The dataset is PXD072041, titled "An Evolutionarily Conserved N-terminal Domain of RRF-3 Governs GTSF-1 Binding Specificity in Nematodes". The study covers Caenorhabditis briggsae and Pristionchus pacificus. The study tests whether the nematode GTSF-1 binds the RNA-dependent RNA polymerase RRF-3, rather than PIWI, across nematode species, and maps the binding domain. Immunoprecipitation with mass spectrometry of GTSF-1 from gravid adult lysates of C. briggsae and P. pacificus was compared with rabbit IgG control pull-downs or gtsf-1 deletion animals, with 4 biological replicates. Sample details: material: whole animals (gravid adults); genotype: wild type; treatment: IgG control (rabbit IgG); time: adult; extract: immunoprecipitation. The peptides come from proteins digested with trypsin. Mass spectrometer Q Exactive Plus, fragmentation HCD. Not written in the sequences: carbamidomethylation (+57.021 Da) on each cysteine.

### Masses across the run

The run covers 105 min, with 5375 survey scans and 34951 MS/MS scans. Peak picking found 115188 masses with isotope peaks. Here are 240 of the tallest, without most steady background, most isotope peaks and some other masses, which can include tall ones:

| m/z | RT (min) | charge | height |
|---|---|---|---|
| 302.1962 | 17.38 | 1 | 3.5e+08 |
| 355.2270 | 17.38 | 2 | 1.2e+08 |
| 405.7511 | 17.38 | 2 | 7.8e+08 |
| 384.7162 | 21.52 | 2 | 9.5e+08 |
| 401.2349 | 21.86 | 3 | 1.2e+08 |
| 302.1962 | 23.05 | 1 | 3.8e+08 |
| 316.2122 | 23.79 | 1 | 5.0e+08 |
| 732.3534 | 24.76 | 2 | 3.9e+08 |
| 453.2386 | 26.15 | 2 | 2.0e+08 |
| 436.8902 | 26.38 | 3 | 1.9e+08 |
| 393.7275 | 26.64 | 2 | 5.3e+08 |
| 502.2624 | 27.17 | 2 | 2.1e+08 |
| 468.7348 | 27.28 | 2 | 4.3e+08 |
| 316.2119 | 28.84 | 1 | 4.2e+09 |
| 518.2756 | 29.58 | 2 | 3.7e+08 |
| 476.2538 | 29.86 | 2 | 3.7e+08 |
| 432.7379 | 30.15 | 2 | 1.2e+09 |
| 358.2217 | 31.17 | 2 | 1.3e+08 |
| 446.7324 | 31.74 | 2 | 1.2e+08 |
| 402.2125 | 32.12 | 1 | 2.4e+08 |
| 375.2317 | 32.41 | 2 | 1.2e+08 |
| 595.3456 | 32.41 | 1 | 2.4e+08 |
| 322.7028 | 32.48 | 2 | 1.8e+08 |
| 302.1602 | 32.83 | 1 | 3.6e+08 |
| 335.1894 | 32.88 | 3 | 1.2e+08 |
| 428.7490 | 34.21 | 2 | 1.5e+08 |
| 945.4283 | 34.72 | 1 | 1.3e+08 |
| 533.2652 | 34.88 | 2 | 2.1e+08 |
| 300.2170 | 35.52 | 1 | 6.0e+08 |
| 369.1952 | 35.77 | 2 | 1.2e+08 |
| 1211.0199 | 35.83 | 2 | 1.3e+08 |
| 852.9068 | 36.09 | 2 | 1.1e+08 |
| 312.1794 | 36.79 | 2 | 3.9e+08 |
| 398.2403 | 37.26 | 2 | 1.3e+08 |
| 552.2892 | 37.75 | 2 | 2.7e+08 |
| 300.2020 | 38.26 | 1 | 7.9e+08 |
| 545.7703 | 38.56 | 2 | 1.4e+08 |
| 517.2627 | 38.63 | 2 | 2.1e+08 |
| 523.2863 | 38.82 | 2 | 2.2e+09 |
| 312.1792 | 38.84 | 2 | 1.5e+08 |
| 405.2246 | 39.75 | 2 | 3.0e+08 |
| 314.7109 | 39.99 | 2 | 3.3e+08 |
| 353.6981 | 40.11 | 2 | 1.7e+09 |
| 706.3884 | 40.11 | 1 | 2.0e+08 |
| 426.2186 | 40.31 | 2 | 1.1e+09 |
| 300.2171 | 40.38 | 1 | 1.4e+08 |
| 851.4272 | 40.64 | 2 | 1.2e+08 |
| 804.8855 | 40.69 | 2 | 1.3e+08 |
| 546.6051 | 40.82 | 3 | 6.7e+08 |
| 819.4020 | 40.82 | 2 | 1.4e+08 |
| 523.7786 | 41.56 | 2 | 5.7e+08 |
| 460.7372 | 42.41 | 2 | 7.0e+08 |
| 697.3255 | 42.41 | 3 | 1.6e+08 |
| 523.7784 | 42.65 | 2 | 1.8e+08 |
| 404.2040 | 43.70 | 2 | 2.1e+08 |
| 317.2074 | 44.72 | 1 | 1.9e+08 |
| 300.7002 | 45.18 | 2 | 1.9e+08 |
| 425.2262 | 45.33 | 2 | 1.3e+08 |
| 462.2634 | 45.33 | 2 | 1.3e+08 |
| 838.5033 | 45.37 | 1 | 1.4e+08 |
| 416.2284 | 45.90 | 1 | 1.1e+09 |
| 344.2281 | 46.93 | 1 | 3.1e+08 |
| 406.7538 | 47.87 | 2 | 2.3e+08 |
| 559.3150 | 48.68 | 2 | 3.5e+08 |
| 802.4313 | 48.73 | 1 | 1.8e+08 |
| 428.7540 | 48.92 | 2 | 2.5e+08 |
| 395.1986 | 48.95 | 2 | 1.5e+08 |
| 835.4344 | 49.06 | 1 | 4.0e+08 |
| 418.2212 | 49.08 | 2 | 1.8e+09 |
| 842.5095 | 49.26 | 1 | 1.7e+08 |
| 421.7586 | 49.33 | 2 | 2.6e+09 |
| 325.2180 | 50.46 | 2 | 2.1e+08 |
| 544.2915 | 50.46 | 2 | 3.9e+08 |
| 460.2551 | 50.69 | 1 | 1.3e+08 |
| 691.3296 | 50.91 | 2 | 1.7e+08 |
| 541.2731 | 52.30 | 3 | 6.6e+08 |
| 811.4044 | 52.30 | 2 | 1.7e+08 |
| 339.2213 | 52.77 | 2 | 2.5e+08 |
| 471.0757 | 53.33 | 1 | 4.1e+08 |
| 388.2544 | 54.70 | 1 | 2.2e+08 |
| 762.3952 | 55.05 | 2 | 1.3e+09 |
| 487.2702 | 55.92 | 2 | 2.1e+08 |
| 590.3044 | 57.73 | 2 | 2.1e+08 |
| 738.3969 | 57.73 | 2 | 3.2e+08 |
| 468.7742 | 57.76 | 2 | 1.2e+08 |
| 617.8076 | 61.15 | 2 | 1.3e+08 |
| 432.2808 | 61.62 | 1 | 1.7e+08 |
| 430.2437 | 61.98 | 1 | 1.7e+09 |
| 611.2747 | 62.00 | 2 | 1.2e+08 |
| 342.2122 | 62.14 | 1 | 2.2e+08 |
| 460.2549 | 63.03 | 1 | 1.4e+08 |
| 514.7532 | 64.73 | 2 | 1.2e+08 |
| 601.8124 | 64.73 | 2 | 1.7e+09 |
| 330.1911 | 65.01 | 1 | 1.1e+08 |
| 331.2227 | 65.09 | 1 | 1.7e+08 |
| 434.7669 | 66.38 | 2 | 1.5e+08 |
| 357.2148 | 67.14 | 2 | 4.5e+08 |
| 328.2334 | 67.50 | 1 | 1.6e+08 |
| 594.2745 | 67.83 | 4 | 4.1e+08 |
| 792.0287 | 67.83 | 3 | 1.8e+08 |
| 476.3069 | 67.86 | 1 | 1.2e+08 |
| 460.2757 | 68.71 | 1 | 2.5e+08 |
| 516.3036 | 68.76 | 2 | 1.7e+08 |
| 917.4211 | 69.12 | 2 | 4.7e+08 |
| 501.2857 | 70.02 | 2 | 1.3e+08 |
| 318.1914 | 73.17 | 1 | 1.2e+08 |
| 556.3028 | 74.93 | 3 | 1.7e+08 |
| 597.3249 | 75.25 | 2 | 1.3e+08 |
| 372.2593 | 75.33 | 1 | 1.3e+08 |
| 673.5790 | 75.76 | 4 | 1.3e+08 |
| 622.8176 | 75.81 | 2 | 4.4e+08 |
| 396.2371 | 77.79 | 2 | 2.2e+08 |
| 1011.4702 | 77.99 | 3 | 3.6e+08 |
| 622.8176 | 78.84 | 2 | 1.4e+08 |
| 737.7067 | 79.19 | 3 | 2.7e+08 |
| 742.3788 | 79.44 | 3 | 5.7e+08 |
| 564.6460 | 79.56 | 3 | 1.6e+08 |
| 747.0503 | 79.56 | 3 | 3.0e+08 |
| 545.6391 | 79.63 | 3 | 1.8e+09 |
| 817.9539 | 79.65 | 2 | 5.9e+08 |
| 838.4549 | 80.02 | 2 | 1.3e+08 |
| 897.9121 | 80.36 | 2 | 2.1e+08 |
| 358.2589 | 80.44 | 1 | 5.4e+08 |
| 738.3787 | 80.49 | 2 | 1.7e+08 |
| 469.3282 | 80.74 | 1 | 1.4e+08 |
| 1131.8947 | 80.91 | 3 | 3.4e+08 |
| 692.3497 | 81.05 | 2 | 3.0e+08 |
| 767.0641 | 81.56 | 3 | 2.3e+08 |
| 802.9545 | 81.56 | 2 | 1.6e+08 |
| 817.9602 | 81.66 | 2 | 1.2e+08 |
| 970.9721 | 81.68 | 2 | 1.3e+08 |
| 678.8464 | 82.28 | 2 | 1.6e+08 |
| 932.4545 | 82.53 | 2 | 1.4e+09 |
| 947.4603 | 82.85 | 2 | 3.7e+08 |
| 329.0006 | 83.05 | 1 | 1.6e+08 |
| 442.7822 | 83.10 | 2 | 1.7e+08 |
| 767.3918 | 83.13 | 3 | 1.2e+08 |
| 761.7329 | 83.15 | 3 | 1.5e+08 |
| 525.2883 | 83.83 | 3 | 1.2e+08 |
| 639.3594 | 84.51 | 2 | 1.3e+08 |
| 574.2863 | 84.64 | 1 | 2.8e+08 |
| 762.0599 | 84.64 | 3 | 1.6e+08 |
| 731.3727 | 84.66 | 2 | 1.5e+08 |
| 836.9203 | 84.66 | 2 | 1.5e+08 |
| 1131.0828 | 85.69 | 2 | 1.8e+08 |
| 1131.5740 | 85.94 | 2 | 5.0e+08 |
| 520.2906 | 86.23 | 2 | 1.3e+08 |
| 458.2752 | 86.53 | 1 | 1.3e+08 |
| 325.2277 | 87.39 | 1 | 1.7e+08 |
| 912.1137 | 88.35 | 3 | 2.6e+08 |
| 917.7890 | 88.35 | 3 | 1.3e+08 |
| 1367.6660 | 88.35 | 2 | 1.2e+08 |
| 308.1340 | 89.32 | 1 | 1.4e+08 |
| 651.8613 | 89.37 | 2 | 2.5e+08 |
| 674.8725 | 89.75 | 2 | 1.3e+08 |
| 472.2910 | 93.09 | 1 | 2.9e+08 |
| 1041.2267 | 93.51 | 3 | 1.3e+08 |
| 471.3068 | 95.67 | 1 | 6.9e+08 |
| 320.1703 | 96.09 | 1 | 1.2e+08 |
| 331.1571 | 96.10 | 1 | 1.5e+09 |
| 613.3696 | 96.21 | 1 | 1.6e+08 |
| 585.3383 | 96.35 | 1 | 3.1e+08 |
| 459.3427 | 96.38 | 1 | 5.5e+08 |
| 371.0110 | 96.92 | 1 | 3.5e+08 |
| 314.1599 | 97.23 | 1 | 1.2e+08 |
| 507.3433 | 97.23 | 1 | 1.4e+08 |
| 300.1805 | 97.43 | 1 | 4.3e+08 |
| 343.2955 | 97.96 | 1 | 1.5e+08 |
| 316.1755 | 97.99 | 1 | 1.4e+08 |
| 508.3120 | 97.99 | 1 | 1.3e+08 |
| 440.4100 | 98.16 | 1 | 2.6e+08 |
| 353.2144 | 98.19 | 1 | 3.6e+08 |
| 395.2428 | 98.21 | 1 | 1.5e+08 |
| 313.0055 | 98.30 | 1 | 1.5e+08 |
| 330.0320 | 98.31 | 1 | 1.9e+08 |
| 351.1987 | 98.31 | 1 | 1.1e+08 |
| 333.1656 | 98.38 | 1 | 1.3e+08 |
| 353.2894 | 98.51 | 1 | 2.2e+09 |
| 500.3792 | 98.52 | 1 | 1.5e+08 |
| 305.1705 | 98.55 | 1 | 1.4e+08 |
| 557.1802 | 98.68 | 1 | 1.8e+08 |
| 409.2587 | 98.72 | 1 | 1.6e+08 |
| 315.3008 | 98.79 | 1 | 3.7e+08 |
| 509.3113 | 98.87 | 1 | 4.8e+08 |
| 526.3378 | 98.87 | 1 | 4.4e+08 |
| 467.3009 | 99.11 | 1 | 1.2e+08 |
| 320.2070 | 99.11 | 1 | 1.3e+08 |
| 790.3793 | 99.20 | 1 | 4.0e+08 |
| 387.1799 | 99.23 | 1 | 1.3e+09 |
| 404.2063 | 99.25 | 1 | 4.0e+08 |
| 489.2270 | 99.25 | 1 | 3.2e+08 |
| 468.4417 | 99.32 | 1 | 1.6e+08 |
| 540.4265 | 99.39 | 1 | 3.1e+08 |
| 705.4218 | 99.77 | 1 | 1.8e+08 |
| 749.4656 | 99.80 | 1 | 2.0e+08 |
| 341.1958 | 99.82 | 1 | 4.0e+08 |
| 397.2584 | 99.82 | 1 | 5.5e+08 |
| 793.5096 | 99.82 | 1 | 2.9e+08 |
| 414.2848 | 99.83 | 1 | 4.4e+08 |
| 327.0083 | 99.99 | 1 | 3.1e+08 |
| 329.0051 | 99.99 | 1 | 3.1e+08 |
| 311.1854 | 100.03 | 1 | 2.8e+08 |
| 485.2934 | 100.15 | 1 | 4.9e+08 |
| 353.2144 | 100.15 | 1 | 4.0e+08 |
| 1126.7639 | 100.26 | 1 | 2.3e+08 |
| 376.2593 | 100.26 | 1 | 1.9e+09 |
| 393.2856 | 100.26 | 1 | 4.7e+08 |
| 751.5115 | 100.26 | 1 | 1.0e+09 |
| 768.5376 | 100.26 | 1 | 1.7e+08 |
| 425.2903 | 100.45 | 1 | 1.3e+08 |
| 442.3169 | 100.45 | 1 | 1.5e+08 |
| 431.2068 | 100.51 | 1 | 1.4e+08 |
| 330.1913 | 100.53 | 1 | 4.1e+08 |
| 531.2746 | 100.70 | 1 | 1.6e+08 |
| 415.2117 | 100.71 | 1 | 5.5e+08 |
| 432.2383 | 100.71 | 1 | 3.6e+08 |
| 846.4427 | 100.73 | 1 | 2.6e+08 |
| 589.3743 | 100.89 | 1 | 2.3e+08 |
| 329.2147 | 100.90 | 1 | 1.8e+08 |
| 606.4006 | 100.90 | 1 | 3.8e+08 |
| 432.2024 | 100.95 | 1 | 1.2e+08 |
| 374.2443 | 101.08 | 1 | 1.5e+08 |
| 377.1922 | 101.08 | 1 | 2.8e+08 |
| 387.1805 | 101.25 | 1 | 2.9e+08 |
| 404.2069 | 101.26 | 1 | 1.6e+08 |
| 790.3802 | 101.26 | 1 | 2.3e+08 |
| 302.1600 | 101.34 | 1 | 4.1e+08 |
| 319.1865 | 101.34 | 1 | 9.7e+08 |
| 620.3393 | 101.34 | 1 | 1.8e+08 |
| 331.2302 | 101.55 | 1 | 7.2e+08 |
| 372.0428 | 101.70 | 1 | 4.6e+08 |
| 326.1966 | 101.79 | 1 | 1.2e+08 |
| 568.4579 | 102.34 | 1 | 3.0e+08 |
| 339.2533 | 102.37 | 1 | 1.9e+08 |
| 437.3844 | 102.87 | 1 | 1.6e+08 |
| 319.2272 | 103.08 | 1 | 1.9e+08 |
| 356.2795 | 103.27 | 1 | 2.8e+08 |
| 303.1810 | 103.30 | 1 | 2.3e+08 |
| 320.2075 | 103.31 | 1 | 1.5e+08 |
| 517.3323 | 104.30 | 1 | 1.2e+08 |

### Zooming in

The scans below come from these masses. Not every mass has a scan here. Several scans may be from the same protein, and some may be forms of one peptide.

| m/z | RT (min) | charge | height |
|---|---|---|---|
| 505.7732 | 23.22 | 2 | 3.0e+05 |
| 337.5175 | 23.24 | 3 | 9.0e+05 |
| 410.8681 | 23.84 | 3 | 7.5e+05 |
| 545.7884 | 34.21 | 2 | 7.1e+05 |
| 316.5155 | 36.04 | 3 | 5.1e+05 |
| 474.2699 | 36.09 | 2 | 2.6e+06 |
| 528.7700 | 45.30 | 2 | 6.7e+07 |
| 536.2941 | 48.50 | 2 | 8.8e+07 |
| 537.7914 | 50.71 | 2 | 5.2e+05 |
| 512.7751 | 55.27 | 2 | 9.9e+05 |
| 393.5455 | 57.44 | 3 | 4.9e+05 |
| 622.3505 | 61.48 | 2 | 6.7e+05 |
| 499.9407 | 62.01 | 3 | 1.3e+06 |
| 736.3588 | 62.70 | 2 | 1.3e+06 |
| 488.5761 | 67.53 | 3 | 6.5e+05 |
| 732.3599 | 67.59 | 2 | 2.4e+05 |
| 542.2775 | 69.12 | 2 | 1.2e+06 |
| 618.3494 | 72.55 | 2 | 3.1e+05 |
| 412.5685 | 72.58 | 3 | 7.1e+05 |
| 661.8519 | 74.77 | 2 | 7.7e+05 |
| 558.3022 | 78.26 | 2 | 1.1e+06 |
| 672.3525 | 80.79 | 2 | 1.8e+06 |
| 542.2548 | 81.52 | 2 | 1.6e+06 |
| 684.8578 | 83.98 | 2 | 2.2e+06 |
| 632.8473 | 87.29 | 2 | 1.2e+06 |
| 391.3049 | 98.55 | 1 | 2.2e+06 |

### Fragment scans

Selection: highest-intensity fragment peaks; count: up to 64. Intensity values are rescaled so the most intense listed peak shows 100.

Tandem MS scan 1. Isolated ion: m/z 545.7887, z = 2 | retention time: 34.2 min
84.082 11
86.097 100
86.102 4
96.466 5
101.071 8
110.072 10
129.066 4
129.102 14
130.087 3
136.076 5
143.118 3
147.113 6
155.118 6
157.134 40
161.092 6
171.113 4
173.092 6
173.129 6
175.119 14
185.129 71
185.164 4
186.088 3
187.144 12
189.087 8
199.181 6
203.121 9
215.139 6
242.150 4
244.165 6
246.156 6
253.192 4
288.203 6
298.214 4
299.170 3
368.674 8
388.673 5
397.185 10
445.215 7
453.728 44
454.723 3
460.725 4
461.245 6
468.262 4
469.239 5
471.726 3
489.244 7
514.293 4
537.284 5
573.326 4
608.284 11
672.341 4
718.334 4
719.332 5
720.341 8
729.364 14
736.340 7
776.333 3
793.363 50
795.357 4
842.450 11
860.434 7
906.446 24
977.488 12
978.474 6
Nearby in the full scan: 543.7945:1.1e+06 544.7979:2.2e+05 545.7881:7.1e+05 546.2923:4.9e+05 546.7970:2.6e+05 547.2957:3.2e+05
Best match: IALGQM(ox)NTAR (prob. 0.99)
Source protein: Ribosomal RNA-processing protein 8 (WBGene00091853, A0A2A6BI13, Pristionchus pacificus)
Peak assignments:
| m/z | ion |
|---|---|
| 175.119 | y1 |
| 246.156 | y2 |
| 461.245 | y4 |
| 608.284 | y5 |
| 736.340 | y6 |
| 368.674 | y6++ |
| 793.363 | y7 |
| 397.185 | y7++ |
| 906.446 | y8 |
| 453.728 | y8++ |
| 977.488 | y9 |
| 489.244 | y9++ |
| 185.129 | b2 |
| 298.214 | b3 |
| 672.341 | y6-CH4SO |
| 718.334 | y6-H2O |
| 729.364 | y7-CH4SO |
| 776.333 | y7-NH3 |
| 388.673 | y7-NH3++ |
| 842.450 | y8-CH4SO |
| 445.215 | y8-NH3++ |
| 157.134 | a2 |
| 143.118 | internal LG-CO |
| 171.113 | internal LG |
| 173.092 | internal TA |
| 186.088 | internal GQ |
| 242.150 | internal ALG |
| 299.170 | internal LGQ |
| 86.097 | immonium L/I |
| 101.071 | immonium Q |

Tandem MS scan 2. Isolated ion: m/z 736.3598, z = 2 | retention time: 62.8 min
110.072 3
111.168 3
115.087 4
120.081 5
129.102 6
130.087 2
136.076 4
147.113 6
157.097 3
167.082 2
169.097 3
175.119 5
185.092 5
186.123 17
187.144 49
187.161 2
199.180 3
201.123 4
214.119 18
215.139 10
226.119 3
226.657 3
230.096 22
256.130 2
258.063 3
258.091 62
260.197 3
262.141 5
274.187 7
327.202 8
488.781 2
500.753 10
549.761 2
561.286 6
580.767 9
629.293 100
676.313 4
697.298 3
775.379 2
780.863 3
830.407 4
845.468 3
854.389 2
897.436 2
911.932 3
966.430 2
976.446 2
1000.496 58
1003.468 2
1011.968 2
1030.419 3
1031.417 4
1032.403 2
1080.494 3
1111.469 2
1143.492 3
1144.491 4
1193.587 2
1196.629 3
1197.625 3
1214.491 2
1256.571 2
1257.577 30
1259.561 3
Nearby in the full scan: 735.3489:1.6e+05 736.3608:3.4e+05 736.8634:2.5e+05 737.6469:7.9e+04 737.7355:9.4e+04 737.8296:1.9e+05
Best match: TIPCPQVDGIEDK (prob. 0.98)
Source protein: Uncharacterized protein (WBGene00109023, A0A2A6B6K1, Pristionchus pacificus)
Peak assignments:
| m/z | ion |
|---|---|
| 147.113 | y1 |
| 262.141 | y2 |
| 561.286 | y5 |
| 676.313 | y6 |
| 775.379 | y7 |
| 1000.496 | y9 |
| 500.753 | y9++ |
| 580.767 | y10++ |
| 1257.577 | y11 |
| 629.293 | y11++ |
| 215.139 | b2 |
| 129.102 | y1-H2O |
| 130.087 | y1-NH3 |
| 1143.492 | y10-NH3 |
| 187.144 | a2 |
| 226.119 | internal PQ |
| 230.096 | internal PC-CO |
| 258.091 | internal PC |
| 697.298 | internal PCPQVD |
| 1144.491 | y10-NH3 iso1 |

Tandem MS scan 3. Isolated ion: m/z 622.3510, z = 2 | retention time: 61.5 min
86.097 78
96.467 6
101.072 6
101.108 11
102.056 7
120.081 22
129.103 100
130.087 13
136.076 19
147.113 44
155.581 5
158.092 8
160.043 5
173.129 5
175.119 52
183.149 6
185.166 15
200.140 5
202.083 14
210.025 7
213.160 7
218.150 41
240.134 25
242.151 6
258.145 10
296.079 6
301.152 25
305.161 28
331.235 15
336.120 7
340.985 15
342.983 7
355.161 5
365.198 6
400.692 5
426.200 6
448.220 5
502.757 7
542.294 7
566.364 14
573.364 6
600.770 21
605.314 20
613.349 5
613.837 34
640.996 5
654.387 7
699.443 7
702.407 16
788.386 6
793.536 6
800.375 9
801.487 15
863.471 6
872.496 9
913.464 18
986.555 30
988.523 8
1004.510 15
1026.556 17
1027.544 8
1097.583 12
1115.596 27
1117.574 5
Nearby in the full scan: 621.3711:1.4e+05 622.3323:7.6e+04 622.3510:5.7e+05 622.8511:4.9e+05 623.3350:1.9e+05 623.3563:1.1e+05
Best match: KENAVEEILAK (prob. 0.99)
Source protein: Uncharacterized protein (WBGene00109023, A0A2A6B6K1, Pristionchus pacificus)
Peak assignments:
| m/z | ion |
|---|---|
| 147.113 | y1 |
| 218.150 | y2 |
| 331.235 | y3 |
| 573.364 | y5 |
| 702.407 | y6 |
| 872.496 | y8 |
| 986.555 | y9 |
| 1115.596 | y10 |
| 258.145 | b2 |
| 542.294 | b5 |
| 800.375 | b7 |
| 400.692 | b7++ |
| 913.464 | b8 |
| 1026.556 | b9 |
| 1097.583 | b10 |
| 129.103 | y1-H2O |
| 130.087 | y1-NH3 |
| 200.140 | y2-H2O |
| 240.134 | b2-H2O |
| 355.161 | b3-NH3 |
| 426.200 | b4-NH3 |
| 101.108 | a1 |
| 613.349 | p-H2O++ |
| 613.837 | p-NH3++ |
| 86.097 | immonium L/I |
| 102.056 | immonium E |

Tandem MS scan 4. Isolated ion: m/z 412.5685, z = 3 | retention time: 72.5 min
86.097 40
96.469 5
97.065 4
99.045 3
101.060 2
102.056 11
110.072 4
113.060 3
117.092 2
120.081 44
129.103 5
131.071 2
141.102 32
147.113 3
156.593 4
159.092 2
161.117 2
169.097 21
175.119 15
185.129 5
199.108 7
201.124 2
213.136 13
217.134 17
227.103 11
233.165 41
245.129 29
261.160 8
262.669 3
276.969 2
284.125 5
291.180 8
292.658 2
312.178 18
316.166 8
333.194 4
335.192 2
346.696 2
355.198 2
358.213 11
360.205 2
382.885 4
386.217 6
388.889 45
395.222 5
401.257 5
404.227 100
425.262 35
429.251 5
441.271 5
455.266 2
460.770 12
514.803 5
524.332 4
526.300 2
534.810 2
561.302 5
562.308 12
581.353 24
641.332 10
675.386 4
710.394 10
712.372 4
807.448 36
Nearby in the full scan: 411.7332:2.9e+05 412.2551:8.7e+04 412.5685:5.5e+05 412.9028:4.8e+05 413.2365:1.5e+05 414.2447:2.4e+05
Best match: APFIPEGVLHR (prob. 0.99)
Source protein: Ribosomal RNA-processing protein 8 (WBGene00091853, A0A2A6BI13, Pristionchus pacificus)
Peak assignments:
| m/z | ion |
|---|---|
| 175.119 | y1 |
| 312.178 | y2 |
| 156.593 | y2++ |
| 425.262 | y3 |
| 213.136 | y3++ |
| 524.332 | y4 |
| 262.669 | y4++ |
| 581.353 | y5 |
| 291.180 | y5++ |
| 710.394 | y6 |
| 807.448 | y7 |
| 404.227 | y7++ |
| 460.770 | y8++ |
| 388.889 | y10+++ |
| 169.097 | b2 |
| 316.166 | b3 |
| 429.251 | b4 |
| 526.300 | b5 |
| 712.372 | b7 |
| 346.696 | y6-H2O++ |
| 395.222 | y7-H2O++ |
| 141.102 | a2 |
| 401.257 | a4 |
| 199.108 | internal PE-CO |
| 217.134 | internal PF-CO |
| 227.103 | internal PE |
| 233.165 | internal FI-CO |
| 245.129 | internal PF |
| 261.160 | internal FI |
| 284.125 | internal PEG |
| 358.213 | internal PFI |
| 455.266 | internal PFIP |
| 641.332 | internal PFIPEG |
| 86.097 | immonium L/I |
| 102.056 | immonium E |
| 110.072 | immonium H |
| 120.081 | immonium F |

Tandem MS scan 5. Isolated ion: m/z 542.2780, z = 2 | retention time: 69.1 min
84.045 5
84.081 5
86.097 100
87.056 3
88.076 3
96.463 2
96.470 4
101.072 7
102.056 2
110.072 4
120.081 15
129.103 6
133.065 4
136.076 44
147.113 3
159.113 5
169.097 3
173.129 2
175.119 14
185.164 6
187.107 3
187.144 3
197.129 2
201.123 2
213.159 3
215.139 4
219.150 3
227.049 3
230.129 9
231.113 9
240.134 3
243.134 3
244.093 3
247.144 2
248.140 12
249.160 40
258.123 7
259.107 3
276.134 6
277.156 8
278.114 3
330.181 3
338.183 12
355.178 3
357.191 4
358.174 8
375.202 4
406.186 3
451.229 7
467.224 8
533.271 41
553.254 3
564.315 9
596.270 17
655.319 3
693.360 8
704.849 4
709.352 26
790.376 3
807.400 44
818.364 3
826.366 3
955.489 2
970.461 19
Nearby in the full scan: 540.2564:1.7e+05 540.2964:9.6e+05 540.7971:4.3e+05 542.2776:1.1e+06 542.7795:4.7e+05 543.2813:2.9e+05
Best match: IYNELFER (prob. 0.90)
Source protein: a variant or close relative of Uncharacterized protein (WBGene00109023, A0A2A6B6K1, Pristionchus pacificus)
Peak assignments:
| m/z | ion |
|---|---|
| 175.119 | y1 |
| 451.229 | y3 |
| 564.315 | y4 |
| 693.360 | y5 |
| 807.400 | y6 |
| 970.461 | y7 |
| 277.156 | b2 |
| 338.183 | y5-H2O++ |
| 790.376 | y6-NH3 |
| 249.160 | a2 |
| 533.271 | p-H2O++ |
| 215.139 | internal EL-CO |
| 243.134 | internal EL |
| 244.093 | internal NE |
| 278.114 | internal YN |
| 84.045 | immonium E-H2O |
| 86.097 | immonium L/I |
| 87.056 | immonium N |
| 102.056 | immonium E |
| 120.081 | immonium F |
| 136.076 | immonium Y |
Probable second peptide in the scan: QFVLEEYR, 2+, precursor 542.28. Ions: b2 276.134, b3 375.202, y3 467.224, y4 596.270, y5 709.352, y7 955.489

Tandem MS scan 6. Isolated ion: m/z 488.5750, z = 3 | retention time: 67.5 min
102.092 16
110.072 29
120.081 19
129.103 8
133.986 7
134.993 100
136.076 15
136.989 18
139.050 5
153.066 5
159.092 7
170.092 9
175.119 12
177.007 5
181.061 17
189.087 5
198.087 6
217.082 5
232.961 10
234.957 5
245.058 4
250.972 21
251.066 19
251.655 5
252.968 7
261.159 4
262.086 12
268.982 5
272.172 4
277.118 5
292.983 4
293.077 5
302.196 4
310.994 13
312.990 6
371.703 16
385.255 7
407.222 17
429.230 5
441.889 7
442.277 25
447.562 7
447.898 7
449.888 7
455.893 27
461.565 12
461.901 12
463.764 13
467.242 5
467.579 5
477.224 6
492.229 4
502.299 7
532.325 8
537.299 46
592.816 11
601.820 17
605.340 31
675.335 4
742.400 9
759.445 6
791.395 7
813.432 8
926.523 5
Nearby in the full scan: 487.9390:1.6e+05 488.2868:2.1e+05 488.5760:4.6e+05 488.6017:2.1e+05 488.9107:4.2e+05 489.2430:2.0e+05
Best match: NM(ox)EFLAHYGPLR (prob. 0.99)
Source protein: Glucuronosyltransferase (WBGene00278990, A0A2A6C4Q7, Pristionchus pacificus)
Peak assignments:
| m/z | ion |
|---|---|
| 175.119 | y1 |
| 385.255 | y3 |
| 442.277 | y4 |
| 605.340 | y5 |
| 742.400 | y6 |
| 371.703 | y6++ |
| 813.432 | y7 |
| 407.222 | y7++ |
| 926.523 | y8 |
| 463.764 | y8++ |
| 537.299 | y9++ |
| 601.820 | y10++ |
| 675.335 | y11++ |
| 262.086 | b2 |
| 592.816 | y10-H2O++ |
| 198.087 | b2-CH4SO |
| 245.058 | b2-NH3 |
| 467.242 | p-CH4SO+++ |
| 110.072 | immonium H |
| 120.081 | immonium F |
| 136.076 | immonium Y |
| 467.579 | p-CH4SO+++ iso1 |

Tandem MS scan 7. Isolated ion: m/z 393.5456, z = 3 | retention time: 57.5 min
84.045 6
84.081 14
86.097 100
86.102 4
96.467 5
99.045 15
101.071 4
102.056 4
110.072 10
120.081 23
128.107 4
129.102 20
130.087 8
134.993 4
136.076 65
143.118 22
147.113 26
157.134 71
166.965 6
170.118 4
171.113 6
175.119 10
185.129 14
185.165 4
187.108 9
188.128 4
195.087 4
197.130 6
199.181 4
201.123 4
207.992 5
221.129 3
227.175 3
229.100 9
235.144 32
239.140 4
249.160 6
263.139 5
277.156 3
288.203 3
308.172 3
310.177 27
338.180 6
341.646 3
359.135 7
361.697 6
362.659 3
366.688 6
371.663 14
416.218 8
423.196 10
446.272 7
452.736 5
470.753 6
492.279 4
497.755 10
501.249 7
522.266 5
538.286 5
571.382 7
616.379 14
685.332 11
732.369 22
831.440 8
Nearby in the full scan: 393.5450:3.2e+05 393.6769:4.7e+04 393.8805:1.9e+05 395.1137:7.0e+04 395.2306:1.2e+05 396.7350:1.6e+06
Best match: ALYVGHLDYK (prob. 0.99)
Source protein: Ribosomal RNA-processing protein 8 (WBGene00091853, A0A2A6BI13, Pristionchus pacificus)
Peak assignments:
| m/z | ion |
|---|---|
| 147.113 | y1 |
| 310.177 | y2 |
| 538.286 | y4 |
| 338.180 | y5++ |
| 732.369 | y6 |
| 366.688 | y6++ |
| 831.440 | y7 |
| 416.218 | y7++ |
| 497.755 | y8++ |
| 185.129 | b2 |
| 129.102 | y1-H2O |
| 130.087 | y1-NH3 |
| 157.134 | a2 |
| 195.087 | internal GH |
| 235.144 | internal YV-CO |
| 249.160 | internal LY-CO |
| 263.139 | internal YV |
| 277.156 | internal LY |
| 308.172 | internal GHL |
| 423.196 | internal GHLD |
| 84.081 | immonium K-NH3 |
| 86.097 | immonium L/I |
| 110.072 | immonium H |
| 136.076 | immonium Y |

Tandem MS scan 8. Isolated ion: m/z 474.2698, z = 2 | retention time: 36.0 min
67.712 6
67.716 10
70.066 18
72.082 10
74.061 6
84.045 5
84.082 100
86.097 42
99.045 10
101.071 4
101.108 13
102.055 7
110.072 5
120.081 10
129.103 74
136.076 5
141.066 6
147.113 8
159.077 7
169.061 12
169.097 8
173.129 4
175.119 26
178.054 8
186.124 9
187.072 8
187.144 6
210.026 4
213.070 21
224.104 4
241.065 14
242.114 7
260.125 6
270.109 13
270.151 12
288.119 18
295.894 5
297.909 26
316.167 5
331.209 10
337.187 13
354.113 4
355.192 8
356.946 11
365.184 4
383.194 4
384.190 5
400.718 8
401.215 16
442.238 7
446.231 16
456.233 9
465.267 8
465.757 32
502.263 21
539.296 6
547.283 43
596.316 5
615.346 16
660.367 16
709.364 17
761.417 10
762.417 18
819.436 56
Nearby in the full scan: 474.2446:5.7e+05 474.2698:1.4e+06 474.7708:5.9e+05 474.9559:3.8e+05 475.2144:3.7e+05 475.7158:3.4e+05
Best match: KGFLTPER (prob. 0.99)
Source protein: Uncharacterized protein (WBGene00109023, A0A2A6B6K1, Pristionchus pacificus)
Peak assignments:
| m/z | ion |
|---|---|
| 175.119 | y1 |
| 401.215 | y3 |
| 502.263 | y4 |
| 615.346 | y5 |
| 762.417 | y6 |
| 819.436 | y7 |
| 186.124 | b2 |
| 384.190 | y3-NH3 |
| 169.097 | b2-NH3 |
| 316.167 | b3-NH3 |
| 101.108 | a1 |
| 465.267 | p-H2O++ |
| 465.757 | p-NH3++ |
| 70.066 | immonium P |
| 74.061 | immonium T |
| 84.045 | immonium E-H2O |
| 84.082 | immonium K-NH3 |
| 86.097 | immonium L/I |
| 102.055 | immonium E |
| 120.081 | immonium F |

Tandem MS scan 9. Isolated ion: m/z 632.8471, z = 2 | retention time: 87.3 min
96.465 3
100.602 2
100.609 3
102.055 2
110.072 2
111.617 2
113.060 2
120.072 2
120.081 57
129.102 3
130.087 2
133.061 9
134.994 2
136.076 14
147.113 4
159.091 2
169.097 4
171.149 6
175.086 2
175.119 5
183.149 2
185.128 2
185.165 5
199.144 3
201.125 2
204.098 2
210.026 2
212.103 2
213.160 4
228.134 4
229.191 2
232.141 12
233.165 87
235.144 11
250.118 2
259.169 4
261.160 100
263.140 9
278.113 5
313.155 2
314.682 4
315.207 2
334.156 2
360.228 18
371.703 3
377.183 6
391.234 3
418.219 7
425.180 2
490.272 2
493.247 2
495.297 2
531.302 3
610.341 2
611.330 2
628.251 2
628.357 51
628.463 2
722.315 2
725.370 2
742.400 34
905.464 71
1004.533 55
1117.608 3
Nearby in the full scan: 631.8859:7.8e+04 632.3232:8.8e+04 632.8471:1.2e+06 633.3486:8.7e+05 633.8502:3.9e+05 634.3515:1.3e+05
Best match: FLVYNPLWGR (prob. 0.99)
Source protein: Glucuronosyltransferase (WBGene00278990, A0A2A6C4Q7, Pristionchus pacificus)
Peak assignments:
| m/z | ion |
|---|---|
| 175.119 | y1 |
| 232.141 | y2 |
| 418.219 | y3 |
| 531.302 | y4 |
| 628.357 | y5 |
| 314.682 | y5++ |
| 742.400 | y6 |
| 371.703 | y6++ |
| 905.464 | y7 |
| 1004.533 | y8 |
| 1117.608 | y9 |
| 261.160 | b2 |
| 360.228 | b3 |
| 611.330 | y5-NH3 |
| 725.370 | y6-NH3 |
| 233.165 | a2 |
| 185.165 | internal LV-CO |
| 212.103 | internal NP |
| 213.160 | internal LV |
| 235.144 | internal VY-CO |
| 250.118 | internal YN-CO |
| 263.140 | internal VY |
| 278.113 | internal YN |
| 377.183 | internal VYN |
| 120.081 | immonium F |
| 136.076 | immonium Y |
| 159.091 | immonium W |

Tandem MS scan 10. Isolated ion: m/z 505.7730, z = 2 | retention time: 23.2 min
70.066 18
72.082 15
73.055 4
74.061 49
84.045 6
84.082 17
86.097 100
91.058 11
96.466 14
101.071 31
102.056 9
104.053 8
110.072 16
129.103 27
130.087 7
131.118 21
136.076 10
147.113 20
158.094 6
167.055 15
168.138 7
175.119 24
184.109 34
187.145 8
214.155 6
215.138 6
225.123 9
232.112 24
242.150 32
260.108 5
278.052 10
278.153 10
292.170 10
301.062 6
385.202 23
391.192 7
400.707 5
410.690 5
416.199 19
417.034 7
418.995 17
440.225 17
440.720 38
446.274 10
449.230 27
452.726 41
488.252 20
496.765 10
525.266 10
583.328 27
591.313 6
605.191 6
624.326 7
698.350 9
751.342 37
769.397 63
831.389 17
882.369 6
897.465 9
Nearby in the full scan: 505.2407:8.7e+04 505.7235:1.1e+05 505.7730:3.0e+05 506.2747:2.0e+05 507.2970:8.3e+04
Best match: IQADHGLTR (prob. 0.99)
Source protein: Ribosomal protein (WBGene00106559, A0A2A6BRP7, Pristionchus pacificus)
Peak assignments:
| m/z | ion |
|---|---|
| 175.119 | y1 |
| 446.274 | y4 |
| 583.328 | y5 |
| 292.170 | y5++ |
| 698.350 | y6 |
| 769.397 | y7 |
| 385.202 | y7++ |
| 449.230 | y8++ |
| 242.150 | b2 |
| 158.094 | y1-NH3 |
| 440.225 | y8-H2O++ |
| 440.720 | y8-NH3++ |
| 225.123 | b2-NH3 |
| 214.155 | a2 |
| 496.765 | p-H2O++ |
| 187.145 | internal LT-CO |
| 215.138 | internal LT |
| 74.061 | immonium T |
| 84.045 | immonium Q-NH3 |
| 86.097 | immonium L/I |
| 101.071 | immonium Q |
| 110.072 | immonium H |

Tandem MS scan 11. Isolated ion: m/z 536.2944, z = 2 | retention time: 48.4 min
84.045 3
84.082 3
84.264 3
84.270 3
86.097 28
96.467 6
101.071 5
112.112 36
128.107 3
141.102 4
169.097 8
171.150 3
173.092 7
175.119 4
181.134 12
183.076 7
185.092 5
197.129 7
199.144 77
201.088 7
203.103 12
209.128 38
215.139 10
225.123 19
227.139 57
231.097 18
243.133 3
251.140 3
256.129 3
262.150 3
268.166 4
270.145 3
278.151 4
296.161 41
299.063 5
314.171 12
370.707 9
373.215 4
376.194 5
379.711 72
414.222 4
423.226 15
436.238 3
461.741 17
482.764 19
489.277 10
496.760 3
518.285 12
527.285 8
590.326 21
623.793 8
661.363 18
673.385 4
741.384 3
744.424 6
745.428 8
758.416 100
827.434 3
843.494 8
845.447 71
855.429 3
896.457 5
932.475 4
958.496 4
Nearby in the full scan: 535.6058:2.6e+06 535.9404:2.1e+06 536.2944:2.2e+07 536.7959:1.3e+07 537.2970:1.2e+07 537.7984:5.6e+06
Best match: no reliable match

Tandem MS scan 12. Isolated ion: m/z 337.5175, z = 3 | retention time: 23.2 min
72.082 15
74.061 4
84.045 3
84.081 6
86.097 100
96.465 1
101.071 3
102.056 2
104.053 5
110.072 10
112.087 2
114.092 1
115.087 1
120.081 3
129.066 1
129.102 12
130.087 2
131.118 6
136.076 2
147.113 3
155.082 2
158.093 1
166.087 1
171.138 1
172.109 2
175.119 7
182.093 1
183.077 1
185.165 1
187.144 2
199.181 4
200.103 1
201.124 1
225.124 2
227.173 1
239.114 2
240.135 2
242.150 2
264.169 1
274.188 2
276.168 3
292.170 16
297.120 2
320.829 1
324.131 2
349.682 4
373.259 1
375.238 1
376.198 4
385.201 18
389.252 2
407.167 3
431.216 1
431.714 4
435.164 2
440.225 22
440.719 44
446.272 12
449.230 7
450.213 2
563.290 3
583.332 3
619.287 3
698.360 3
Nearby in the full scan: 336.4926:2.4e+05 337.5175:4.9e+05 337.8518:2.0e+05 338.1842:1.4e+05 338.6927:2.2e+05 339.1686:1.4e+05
The same neutral mass as scan 10, at another charge and at about the same time. Shared peaks include that scan's b2, y1, y4, y5, y5++, y6, y7++ and y8++.
Best match: IQADHGLTR (prob. 0.99)
Source protein: Ribosomal protein (WBGene00106559, A0A2A6BRP7, Pristionchus pacificus)
Peak assignments:
| m/z | ion |
|---|---|
| 175.119 | y1 |
| 276.168 | y2 |
| 389.252 | y3 |
| 446.272 | y4 |
| 583.332 | y5 |
| 292.170 | y5++ |
| 698.360 | y6 |
| 349.682 | y6++ |
| 385.201 | y7++ |
| 449.230 | y8++ |
| 242.150 | b2 |
| 158.093 | y1-NH3 |
| 376.198 | y7-H2O++ |
| 440.225 | y8-H2O++ |
| 440.719 | y8-NH3++ |
| 225.124 | b2-NH3 |
| 172.109 | internal QA-CO |
| 200.103 | internal QA |
| 324.131 | internal ADH |
| 74.061 | immonium T |
| 84.045 | immonium Q-NH3 |
| 86.097 | immonium L/I |
| 101.071 | immonium Q |
| 110.072 | immonium H |
| 112.087 | immonium R-NH3 |

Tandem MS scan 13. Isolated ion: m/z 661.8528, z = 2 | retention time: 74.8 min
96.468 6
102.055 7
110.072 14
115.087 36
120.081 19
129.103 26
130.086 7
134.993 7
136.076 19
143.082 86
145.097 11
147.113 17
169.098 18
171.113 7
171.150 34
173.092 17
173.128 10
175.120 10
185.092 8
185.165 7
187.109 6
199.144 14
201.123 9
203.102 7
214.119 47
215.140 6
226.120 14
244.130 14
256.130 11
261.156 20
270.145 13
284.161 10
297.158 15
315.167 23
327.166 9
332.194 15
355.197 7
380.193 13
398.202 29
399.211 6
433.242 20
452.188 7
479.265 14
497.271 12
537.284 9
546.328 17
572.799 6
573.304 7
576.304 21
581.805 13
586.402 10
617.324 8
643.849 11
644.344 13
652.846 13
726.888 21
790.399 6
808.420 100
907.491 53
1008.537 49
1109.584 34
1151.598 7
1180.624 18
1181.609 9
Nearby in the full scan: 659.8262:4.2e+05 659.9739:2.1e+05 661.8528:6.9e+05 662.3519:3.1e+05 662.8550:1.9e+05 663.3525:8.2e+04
Best match: AAATTVFDLTANK (prob. 0.99)
Source protein: Ribosomal protein (WBGene00106559, A0A2A6BRP7, Pristionchus pacificus)
Peak assignments:
| m/z | ion |
|---|---|
| 147.113 | y1 |
| 261.156 | y2 |
| 332.194 | y3 |
| 433.242 | y4 |
| 546.328 | y5 |
| 808.420 | y7 |
| 907.491 | y8 |
| 1008.537 | y9 |
| 1109.584 | y10 |
| 1180.624 | y11 |
| 143.082 | b2 |
| 214.119 | b3 |
| 315.167 | b4 |
| 129.103 | y1-H2O |
| 130.086 | y1-NH3 |
| 244.130 | y2-NH3 |
| 581.805 | y11-H2O++ |
| 617.324 | y12-H2O++ |
| 297.158 | b4-H2O |
| 398.202 | b5-H2O |
| 497.271 | b6-H2O |
| 644.344 | b7-H2O |
| 115.087 | a2 |
| 652.846 | p-H2O++ |
| 145.097 | internal AT-CO |
| 173.092 | internal AT |
| 173.128 | internal TV-CO |
| 185.092 | internal TT-H2O |
| 201.123 | internal TV |
| 203.102 | internal TT |
| 215.140 | internal LT |
| 120.081 | immonium F |

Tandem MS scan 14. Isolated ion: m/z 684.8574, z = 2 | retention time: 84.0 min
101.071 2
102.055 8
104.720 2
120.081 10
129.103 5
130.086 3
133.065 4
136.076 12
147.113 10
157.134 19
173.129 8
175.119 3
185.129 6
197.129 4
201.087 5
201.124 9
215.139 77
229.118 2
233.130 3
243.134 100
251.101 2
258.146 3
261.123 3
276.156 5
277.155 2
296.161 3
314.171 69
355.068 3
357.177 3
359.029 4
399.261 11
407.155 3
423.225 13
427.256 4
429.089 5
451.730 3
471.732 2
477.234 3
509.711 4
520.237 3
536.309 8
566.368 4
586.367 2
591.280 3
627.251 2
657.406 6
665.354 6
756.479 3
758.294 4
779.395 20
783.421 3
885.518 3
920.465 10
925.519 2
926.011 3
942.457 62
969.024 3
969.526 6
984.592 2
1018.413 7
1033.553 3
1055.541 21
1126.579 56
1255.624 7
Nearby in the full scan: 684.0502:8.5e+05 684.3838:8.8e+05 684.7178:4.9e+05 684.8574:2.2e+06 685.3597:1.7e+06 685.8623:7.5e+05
Best match: LEAIYNELFEK (prob. 0.99)
Source protein: Uncharacterized protein (WBGene00109023, A0A2A6B6K1, Pristionchus pacificus)
Peak assignments:
| m/z | ion |
|---|---|
| 147.113 | y1 |
| 276.156 | y2 |
| 423.225 | y3 |
| 536.309 | y4 |
| 665.354 | y5 |
| 779.395 | y6 |
| 942.457 | y7 |
| 471.732 | y7++ |
| 1055.541 | y8 |
| 1126.579 | y9 |
| 1255.624 | y10 |
| 243.134 | b2 |
| 314.171 | b3 |
| 427.256 | b4 |
| 129.103 | y1-H2O |
| 130.086 | y1-NH3 |
| 258.146 | y2-H2O |
| 296.161 | b3-H2O |
| 215.139 | a2 |
| 399.261 | a4 |
| 157.134 | internal AI-CO |
| 185.129 | internal AI |
| 201.087 | internal EA |
| 277.155 | internal IY |
| 357.177 | internal NEL |
| 407.155 | internal YNE |
| 477.234 | internal EAIY |
| 520.237 | internal IYNE |
| 102.055 | immonium E |
| 120.081 | immonium F |
| 136.076 | immonium Y |
Probable second peptide in the scan: ISGTTPSHTALVEVAQVLAR, 3+, precursor 684.05. Ions: y1 175.119, b2 201.124, y5 586.367, y6 657.406, y7 756.479, y8 885.518

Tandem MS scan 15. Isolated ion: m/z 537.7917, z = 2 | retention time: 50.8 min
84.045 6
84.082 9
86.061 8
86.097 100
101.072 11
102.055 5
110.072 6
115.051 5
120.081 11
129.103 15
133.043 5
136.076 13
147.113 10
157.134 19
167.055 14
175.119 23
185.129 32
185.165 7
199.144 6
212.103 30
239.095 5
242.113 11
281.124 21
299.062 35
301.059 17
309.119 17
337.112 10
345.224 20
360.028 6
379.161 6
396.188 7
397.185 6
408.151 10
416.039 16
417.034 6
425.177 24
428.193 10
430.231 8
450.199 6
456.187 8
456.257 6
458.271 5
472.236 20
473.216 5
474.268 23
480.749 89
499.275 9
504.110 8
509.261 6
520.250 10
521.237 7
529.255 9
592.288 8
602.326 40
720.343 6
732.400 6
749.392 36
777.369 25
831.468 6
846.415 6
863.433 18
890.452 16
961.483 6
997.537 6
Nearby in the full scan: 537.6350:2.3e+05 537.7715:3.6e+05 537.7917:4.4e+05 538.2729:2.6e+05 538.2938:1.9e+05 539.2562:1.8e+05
Against scan 1, this peptide measures about 15.99 Da lighter. Recurring here: that scan's b2 and y1. Moved by the same mass: that scan's y5 to 592.288, y6 to 720.343, y7 to 777.369, y8 to 890.452, y9 to 961.483.
Best match: IALGQMNTAR (prob. 0.99)
Source protein: Ribosomal RNA-processing protein 8 (WBGene00091853, A0A2A6BI13, Pristionchus pacificus)
Peak assignments:
| m/z | ion |
|---|---|
| 175.119 | y1 |
| 592.288 | y5 |
| 720.343 | y6 |
| 777.369 | y7 |
| 890.452 | y8 |
| 961.483 | y9 |
| 185.129 | b2 |
| 157.134 | a2 |
| 84.045 | immonium Q-NH3 |
| 86.097 | immonium L/I |
| 101.072 | immonium Q |
Probable second peptide in the scan: GGPNFQEGLR, 2+, precursor 537.77. Ions: b2 115.051, b3 212.103, y3 345.224, b5 473.216, y4 474.268, y5 602.326, y6 749.392, y7 863.433

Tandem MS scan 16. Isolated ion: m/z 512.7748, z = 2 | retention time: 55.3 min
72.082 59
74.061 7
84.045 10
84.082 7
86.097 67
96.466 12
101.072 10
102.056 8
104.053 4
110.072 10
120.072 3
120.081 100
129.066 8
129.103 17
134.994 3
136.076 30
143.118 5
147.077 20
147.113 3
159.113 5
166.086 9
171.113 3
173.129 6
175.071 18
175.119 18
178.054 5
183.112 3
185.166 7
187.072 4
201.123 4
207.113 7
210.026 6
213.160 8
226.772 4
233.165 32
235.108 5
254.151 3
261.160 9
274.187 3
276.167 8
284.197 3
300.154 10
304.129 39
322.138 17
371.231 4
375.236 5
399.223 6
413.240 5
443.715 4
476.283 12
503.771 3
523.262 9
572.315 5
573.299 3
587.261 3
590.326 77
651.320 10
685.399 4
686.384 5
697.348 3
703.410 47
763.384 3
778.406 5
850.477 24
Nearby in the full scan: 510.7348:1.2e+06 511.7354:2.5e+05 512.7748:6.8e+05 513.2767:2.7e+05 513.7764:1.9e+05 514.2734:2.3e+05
Best match: SSFINTVTR (prob. 0.99)
Source protein: Ribosomal RNA-processing protein 8 (WBGene00091853, A0A2A6BI13, Pristionchus pacificus)
Peak assignments:
| m/z | ion |
|---|---|
| 175.119 | y1 |
| 276.167 | y2 |
| 375.236 | y3 |
| 476.283 | y4 |
| 590.326 | y5 |
| 703.410 | y6 |
| 850.477 | y7 |
| 175.071 | b2 |
| 322.138 | b3 |
| 572.315 | y5-H2O |
| 573.299 | y5-NH3 |
| 685.399 | y6-H2O |
| 686.384 | y6-NH3 |
| 304.129 | b3-H2O |
| 147.077 | a2 |
| 503.771 | p-H2O++ |
| 173.129 | internal TV-CO |
| 183.112 | internal TV-H2O |
| 201.123 | internal TV |
| 207.113 | internal SF-CO |
| 233.165 | internal FI-CO |
| 235.108 | internal SF |
| 261.160 | internal FI |
| 72.082 | immonium V |
| 74.061 | immonium T |
| 86.097 | immonium L/I |
| 120.081 | immonium F |

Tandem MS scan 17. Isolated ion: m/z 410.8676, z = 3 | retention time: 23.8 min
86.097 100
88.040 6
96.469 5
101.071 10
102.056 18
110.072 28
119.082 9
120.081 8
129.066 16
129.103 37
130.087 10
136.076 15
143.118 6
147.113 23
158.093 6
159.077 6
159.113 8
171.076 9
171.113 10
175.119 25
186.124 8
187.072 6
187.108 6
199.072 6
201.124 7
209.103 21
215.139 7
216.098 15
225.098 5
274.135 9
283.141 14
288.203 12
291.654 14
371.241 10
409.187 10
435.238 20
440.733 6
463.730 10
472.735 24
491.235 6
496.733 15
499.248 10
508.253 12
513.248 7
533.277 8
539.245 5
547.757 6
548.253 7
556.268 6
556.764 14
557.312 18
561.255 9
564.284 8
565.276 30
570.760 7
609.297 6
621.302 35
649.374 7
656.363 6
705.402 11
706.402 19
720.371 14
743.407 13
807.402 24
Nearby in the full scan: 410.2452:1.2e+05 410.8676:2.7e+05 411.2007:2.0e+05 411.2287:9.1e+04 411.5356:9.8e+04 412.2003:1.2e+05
Best match: TNAHSVGEM(ox)IR (prob. 0.99)
Source protein: Glucuronosyltransferase (WBGene00278990, A0A2A6C4Q7, Pristionchus pacificus)
Peak assignments:
| m/z | ion |
|---|---|
| 175.119 | y1 |
| 288.203 | y2 |
| 435.238 | y3 |
| 564.284 | y4 |
| 621.302 | y5 |
| 720.371 | y6 |
| 807.402 | y7 |
| 472.735 | y8++ |
| 508.253 | y9++ |
| 565.276 | y10++ |
| 216.098 | b2 |
| 158.093 | y1-NH3 |
| 371.241 | y3-CH4SO |
| 743.407 | y7-CH4SO |
| 440.733 | y8-CH4SO++ |
| 463.730 | y8-H2O++ |
| 499.248 | y9-H2O++ |
| 533.277 | y10-CH4SO++ |
| 556.268 | y10-H2O++ |
| 556.764 | y10-NH3++ |
| 199.072 | b2-NH3 |
| 159.077 | internal GE-CO |
| 159.113 | internal SV-CO |
| 187.072 | internal GE |
| 187.108 | internal SV |
| 209.103 | internal AH |
| 225.098 | internal HS |
| 86.097 | immonium L/I |
| 102.056 | immonium E |
| 110.072 | immonium H |

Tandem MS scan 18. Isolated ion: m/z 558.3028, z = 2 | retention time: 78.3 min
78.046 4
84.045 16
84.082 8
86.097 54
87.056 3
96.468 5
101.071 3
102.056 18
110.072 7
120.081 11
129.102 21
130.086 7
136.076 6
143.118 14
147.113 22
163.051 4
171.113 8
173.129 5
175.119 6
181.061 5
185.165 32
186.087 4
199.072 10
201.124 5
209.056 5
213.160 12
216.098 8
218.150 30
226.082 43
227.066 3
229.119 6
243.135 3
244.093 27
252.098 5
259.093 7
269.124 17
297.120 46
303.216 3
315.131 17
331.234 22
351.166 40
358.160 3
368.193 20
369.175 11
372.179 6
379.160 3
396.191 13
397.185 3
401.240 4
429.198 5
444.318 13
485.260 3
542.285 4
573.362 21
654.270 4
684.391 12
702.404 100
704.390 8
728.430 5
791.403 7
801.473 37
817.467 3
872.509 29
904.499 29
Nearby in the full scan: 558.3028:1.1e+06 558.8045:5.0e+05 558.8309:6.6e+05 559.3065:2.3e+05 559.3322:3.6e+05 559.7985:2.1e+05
Relative to scan 3, the neutral mass is about 128.10 Da lighter. Recurring here: scan 3's y1, y2, y3, y5, y6 and y8.
Best match: ENAVEEILAK (prob. 0.99)
Source protein: Uncharacterized protein (WBGene00109023, A0A2A6B6K1, Pristionchus pacificus)
Peak assignments:
| m/z | ion |
|---|---|
| 147.113 | y1 |
| 218.150 | y2 |
| 331.234 | y3 |
| 444.318 | y4 |
| 573.362 | y5 |
| 702.404 | y6 |
| 801.473 | y7 |
| 401.240 | y7++ |
| 872.509 | y8 |
| 244.093 | b2 |
| 315.131 | b3 |
| 129.102 | y1-H2O |
| 130.086 | y1-NH3 |
| 201.124 | y2-NH3 |
| 684.391 | y6-H2O |
| 226.082 | b2-H2O |
| 227.066 | b2-NH3 |
| 297.120 | b3-H2O |
| 396.191 | b4-H2O |
| 654.270 | b6-H2O |
| 102.056 | a1 |
| 216.098 | a2 |
| 143.118 | internal AV-CO |
| 171.113 | internal AV |
| 186.087 | internal NA |
| 229.119 | internal VE |
| 243.135 | internal EI |
| 259.093 | internal EE |
| 358.160 | internal VEE |
| 372.179 | internal EEI |
| 429.198 | internal AVEE |
| 485.260 | internal EEIL |
| 84.045 | immonium E-H2O |
| 84.082 | immonium K-NH3 |
| 86.097 | immonium L/I |
| 87.056 | immonium N |

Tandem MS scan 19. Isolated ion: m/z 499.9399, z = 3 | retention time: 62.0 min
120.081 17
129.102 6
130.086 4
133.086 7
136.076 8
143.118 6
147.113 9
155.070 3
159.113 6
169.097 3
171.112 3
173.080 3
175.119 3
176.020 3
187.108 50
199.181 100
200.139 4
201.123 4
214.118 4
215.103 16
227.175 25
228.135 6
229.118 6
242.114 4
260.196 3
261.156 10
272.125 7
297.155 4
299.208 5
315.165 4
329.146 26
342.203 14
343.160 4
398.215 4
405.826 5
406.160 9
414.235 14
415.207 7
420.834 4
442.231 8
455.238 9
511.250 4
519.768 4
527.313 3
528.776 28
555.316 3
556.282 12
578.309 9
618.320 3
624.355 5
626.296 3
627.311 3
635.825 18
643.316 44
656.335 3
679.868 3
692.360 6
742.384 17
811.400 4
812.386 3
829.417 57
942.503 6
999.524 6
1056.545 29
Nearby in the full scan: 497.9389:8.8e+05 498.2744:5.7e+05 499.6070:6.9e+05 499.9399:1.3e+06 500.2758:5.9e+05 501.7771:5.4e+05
Best match: IIDVGGISVSTGHNK picked at isotope +1 (prob. 0.99)
Source protein: Glucuronosyltransferase (WBGene00278990, A0A2A6C4Q7, Pristionchus pacificus)
Peak assignments:
| m/z | ion |
|---|---|
| 147.113 | y1 |
| 261.156 | y2 |
| 398.215 | y3 |
| 455.238 | y4 |
| 556.282 | y5 |
| 643.316 | y6 |
| 742.384 | y7 |
| 829.417 | y8 |
| 415.207 | y8++ |
| 942.503 | y9 |
| 999.524 | y10 |
| 1056.545 | y11 |
| 528.776 | y11++ |
| 578.309 | y12++ |
| 635.825 | y13++ |
| 692.360 | y14++ |
| 227.175 | b2 |
| 342.203 | b3 |
| 555.316 | b6 |
| 129.102 | y1-H2O |
| 130.086 | y1-NH3 |
| 626.296 | y6-NH3 |
| 811.400 | y8-H2O |
| 812.386 | y8-NH3 |
| 519.768 | y11-H2O++ |
| 627.311 | y13-NH3++ |
| 199.181 | a2 |
| 143.118 | internal GI-CO |
| 159.113 | internal SV-CO |
| 169.097 | internal SV-H2O |
| 171.112 | internal GI |
| 187.108 | internal SV |
| 201.123 | internal IS |
| 214.118 | internal VGG |
| 215.103 | internal DV |
| 228.135 | internal GGI |
| 229.118 | internal ID |
| 272.125 | internal DVG |
| 315.165 | internal GGIS |
| 329.146 | internal DVGG |

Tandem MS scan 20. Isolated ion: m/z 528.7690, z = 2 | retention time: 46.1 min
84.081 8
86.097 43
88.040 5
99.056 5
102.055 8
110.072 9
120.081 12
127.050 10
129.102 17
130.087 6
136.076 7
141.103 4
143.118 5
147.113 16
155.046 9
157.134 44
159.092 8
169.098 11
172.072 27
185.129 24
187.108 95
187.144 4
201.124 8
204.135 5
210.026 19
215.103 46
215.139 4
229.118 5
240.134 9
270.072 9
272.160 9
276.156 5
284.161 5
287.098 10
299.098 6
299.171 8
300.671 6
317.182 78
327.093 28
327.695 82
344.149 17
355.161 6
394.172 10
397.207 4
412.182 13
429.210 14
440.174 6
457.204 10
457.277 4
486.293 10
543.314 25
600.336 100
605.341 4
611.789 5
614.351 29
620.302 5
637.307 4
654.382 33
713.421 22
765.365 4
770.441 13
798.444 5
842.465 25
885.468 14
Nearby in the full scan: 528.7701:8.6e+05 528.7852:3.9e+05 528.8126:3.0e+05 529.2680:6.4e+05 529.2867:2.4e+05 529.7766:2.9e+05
Best match: no peptide assigned

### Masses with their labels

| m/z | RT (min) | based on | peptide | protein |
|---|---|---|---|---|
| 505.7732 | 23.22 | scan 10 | IQADHGLTR | Ribosomal protein (A0A2A6BRP7) |
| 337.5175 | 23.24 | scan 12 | IQADHGLTR | Ribosomal protein (A0A2A6BRP7) |
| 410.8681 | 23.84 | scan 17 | TNAHSVGEM(ox)IR | Glucuronosyltransferase (A0A2A6C4Q7) |
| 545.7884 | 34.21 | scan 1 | IALGQM(ox)NTAR | Ribosomal RNA-processing protein 8 (A0A2A6BI13) |
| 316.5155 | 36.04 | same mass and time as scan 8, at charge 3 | KGFLTPER | Uncharacterized protein (A0A2A6B6K1) |
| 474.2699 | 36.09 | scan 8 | KGFLTPER | Uncharacterized protein (A0A2A6B6K1) |
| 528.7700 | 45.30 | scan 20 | unknown | - |
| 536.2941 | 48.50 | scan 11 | unknown | - |
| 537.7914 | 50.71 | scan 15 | IALGQMNTAR | Ribosomal RNA-processing protein 8 (A0A2A6BI13) |
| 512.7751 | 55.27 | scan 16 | SSFINTVTR | Ribosomal RNA-processing protein 8 (A0A2A6BI13) |
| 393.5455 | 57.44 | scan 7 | ALYVGHLDYK | Ribosomal RNA-processing protein 8 (A0A2A6BI13) |
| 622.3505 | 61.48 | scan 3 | KENAVEEILAK | Uncharacterized protein (A0A2A6B6K1) |
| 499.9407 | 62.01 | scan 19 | IIDVGGISVSTGHNK picked at isotope +1 | Glucuronosyltransferase (A0A2A6C4Q7) |
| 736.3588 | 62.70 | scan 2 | TIPCPQVDGIEDK | Uncharacterized protein (A0A2A6B6K1) |
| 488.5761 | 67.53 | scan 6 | NM(ox)EFLAHYGPLR | Glucuronosyltransferase (A0A2A6C4Q7) |
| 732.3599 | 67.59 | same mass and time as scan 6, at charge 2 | NM(ox)EFLAHYGPLR | Glucuronosyltransferase (A0A2A6C4Q7) |
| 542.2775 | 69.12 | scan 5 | IYNELFER | a variant or close relative of Uncharacterized protein (A0A2A6B6K1) |
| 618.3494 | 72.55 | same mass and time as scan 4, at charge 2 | APFIPEGVLHR | Ribosomal RNA-processing protein 8 (A0A2A6BI13) |
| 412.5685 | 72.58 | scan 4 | APFIPEGVLHR | Ribosomal RNA-processing protein 8 (A0A2A6BI13) |
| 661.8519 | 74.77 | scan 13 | AAATTVFDLTANK | Ribosomal protein (A0A2A6BRP7) |
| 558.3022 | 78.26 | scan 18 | ENAVEEILAK | Uncharacterized protein (A0A2A6B6K1) |
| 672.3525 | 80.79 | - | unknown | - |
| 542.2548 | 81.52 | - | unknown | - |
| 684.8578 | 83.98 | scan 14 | LEAIYNELFEK | Uncharacterized protein (A0A2A6B6K1) |
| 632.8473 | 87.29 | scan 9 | FLVYNPLWGR | Glucuronosyltransferase (A0A2A6C4Q7) |
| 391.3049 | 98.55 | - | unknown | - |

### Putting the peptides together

- Scans 1, 4, 7, 15 and 16: 4 peptides of Ribosomal RNA-processing protein 8 (WBGene00091853, A0A2A6BI13, Pristionchus pacificus). These scans cover residues 96-105, 184-192, 206-215 and 380-390 of its 944 residues.
- Scans 2, 3, 5, 8, 14 and 18: 6 peptides of Uncharacterized protein (WBGene00109023, A0A2A6B6K1, Pristionchus pacificus) or of its close relatives.
- Scans 6, 9, 17 and 19: 4 peptides of Glucuronosyltransferase (WBGene00278990, A0A2A6C4Q7, Pristionchus pacificus). These scans cover residues 405-414, 651-665, 822-832 and 845-856 of its 1780 residues.
- Scans 10, 12 and 13: 2 peptides of Ribosomal protein (WBGene00106559, A0A2A6BRP7, Pristionchus pacificus). These scans cover residues 182-190 and 263-275 of its 540 residues.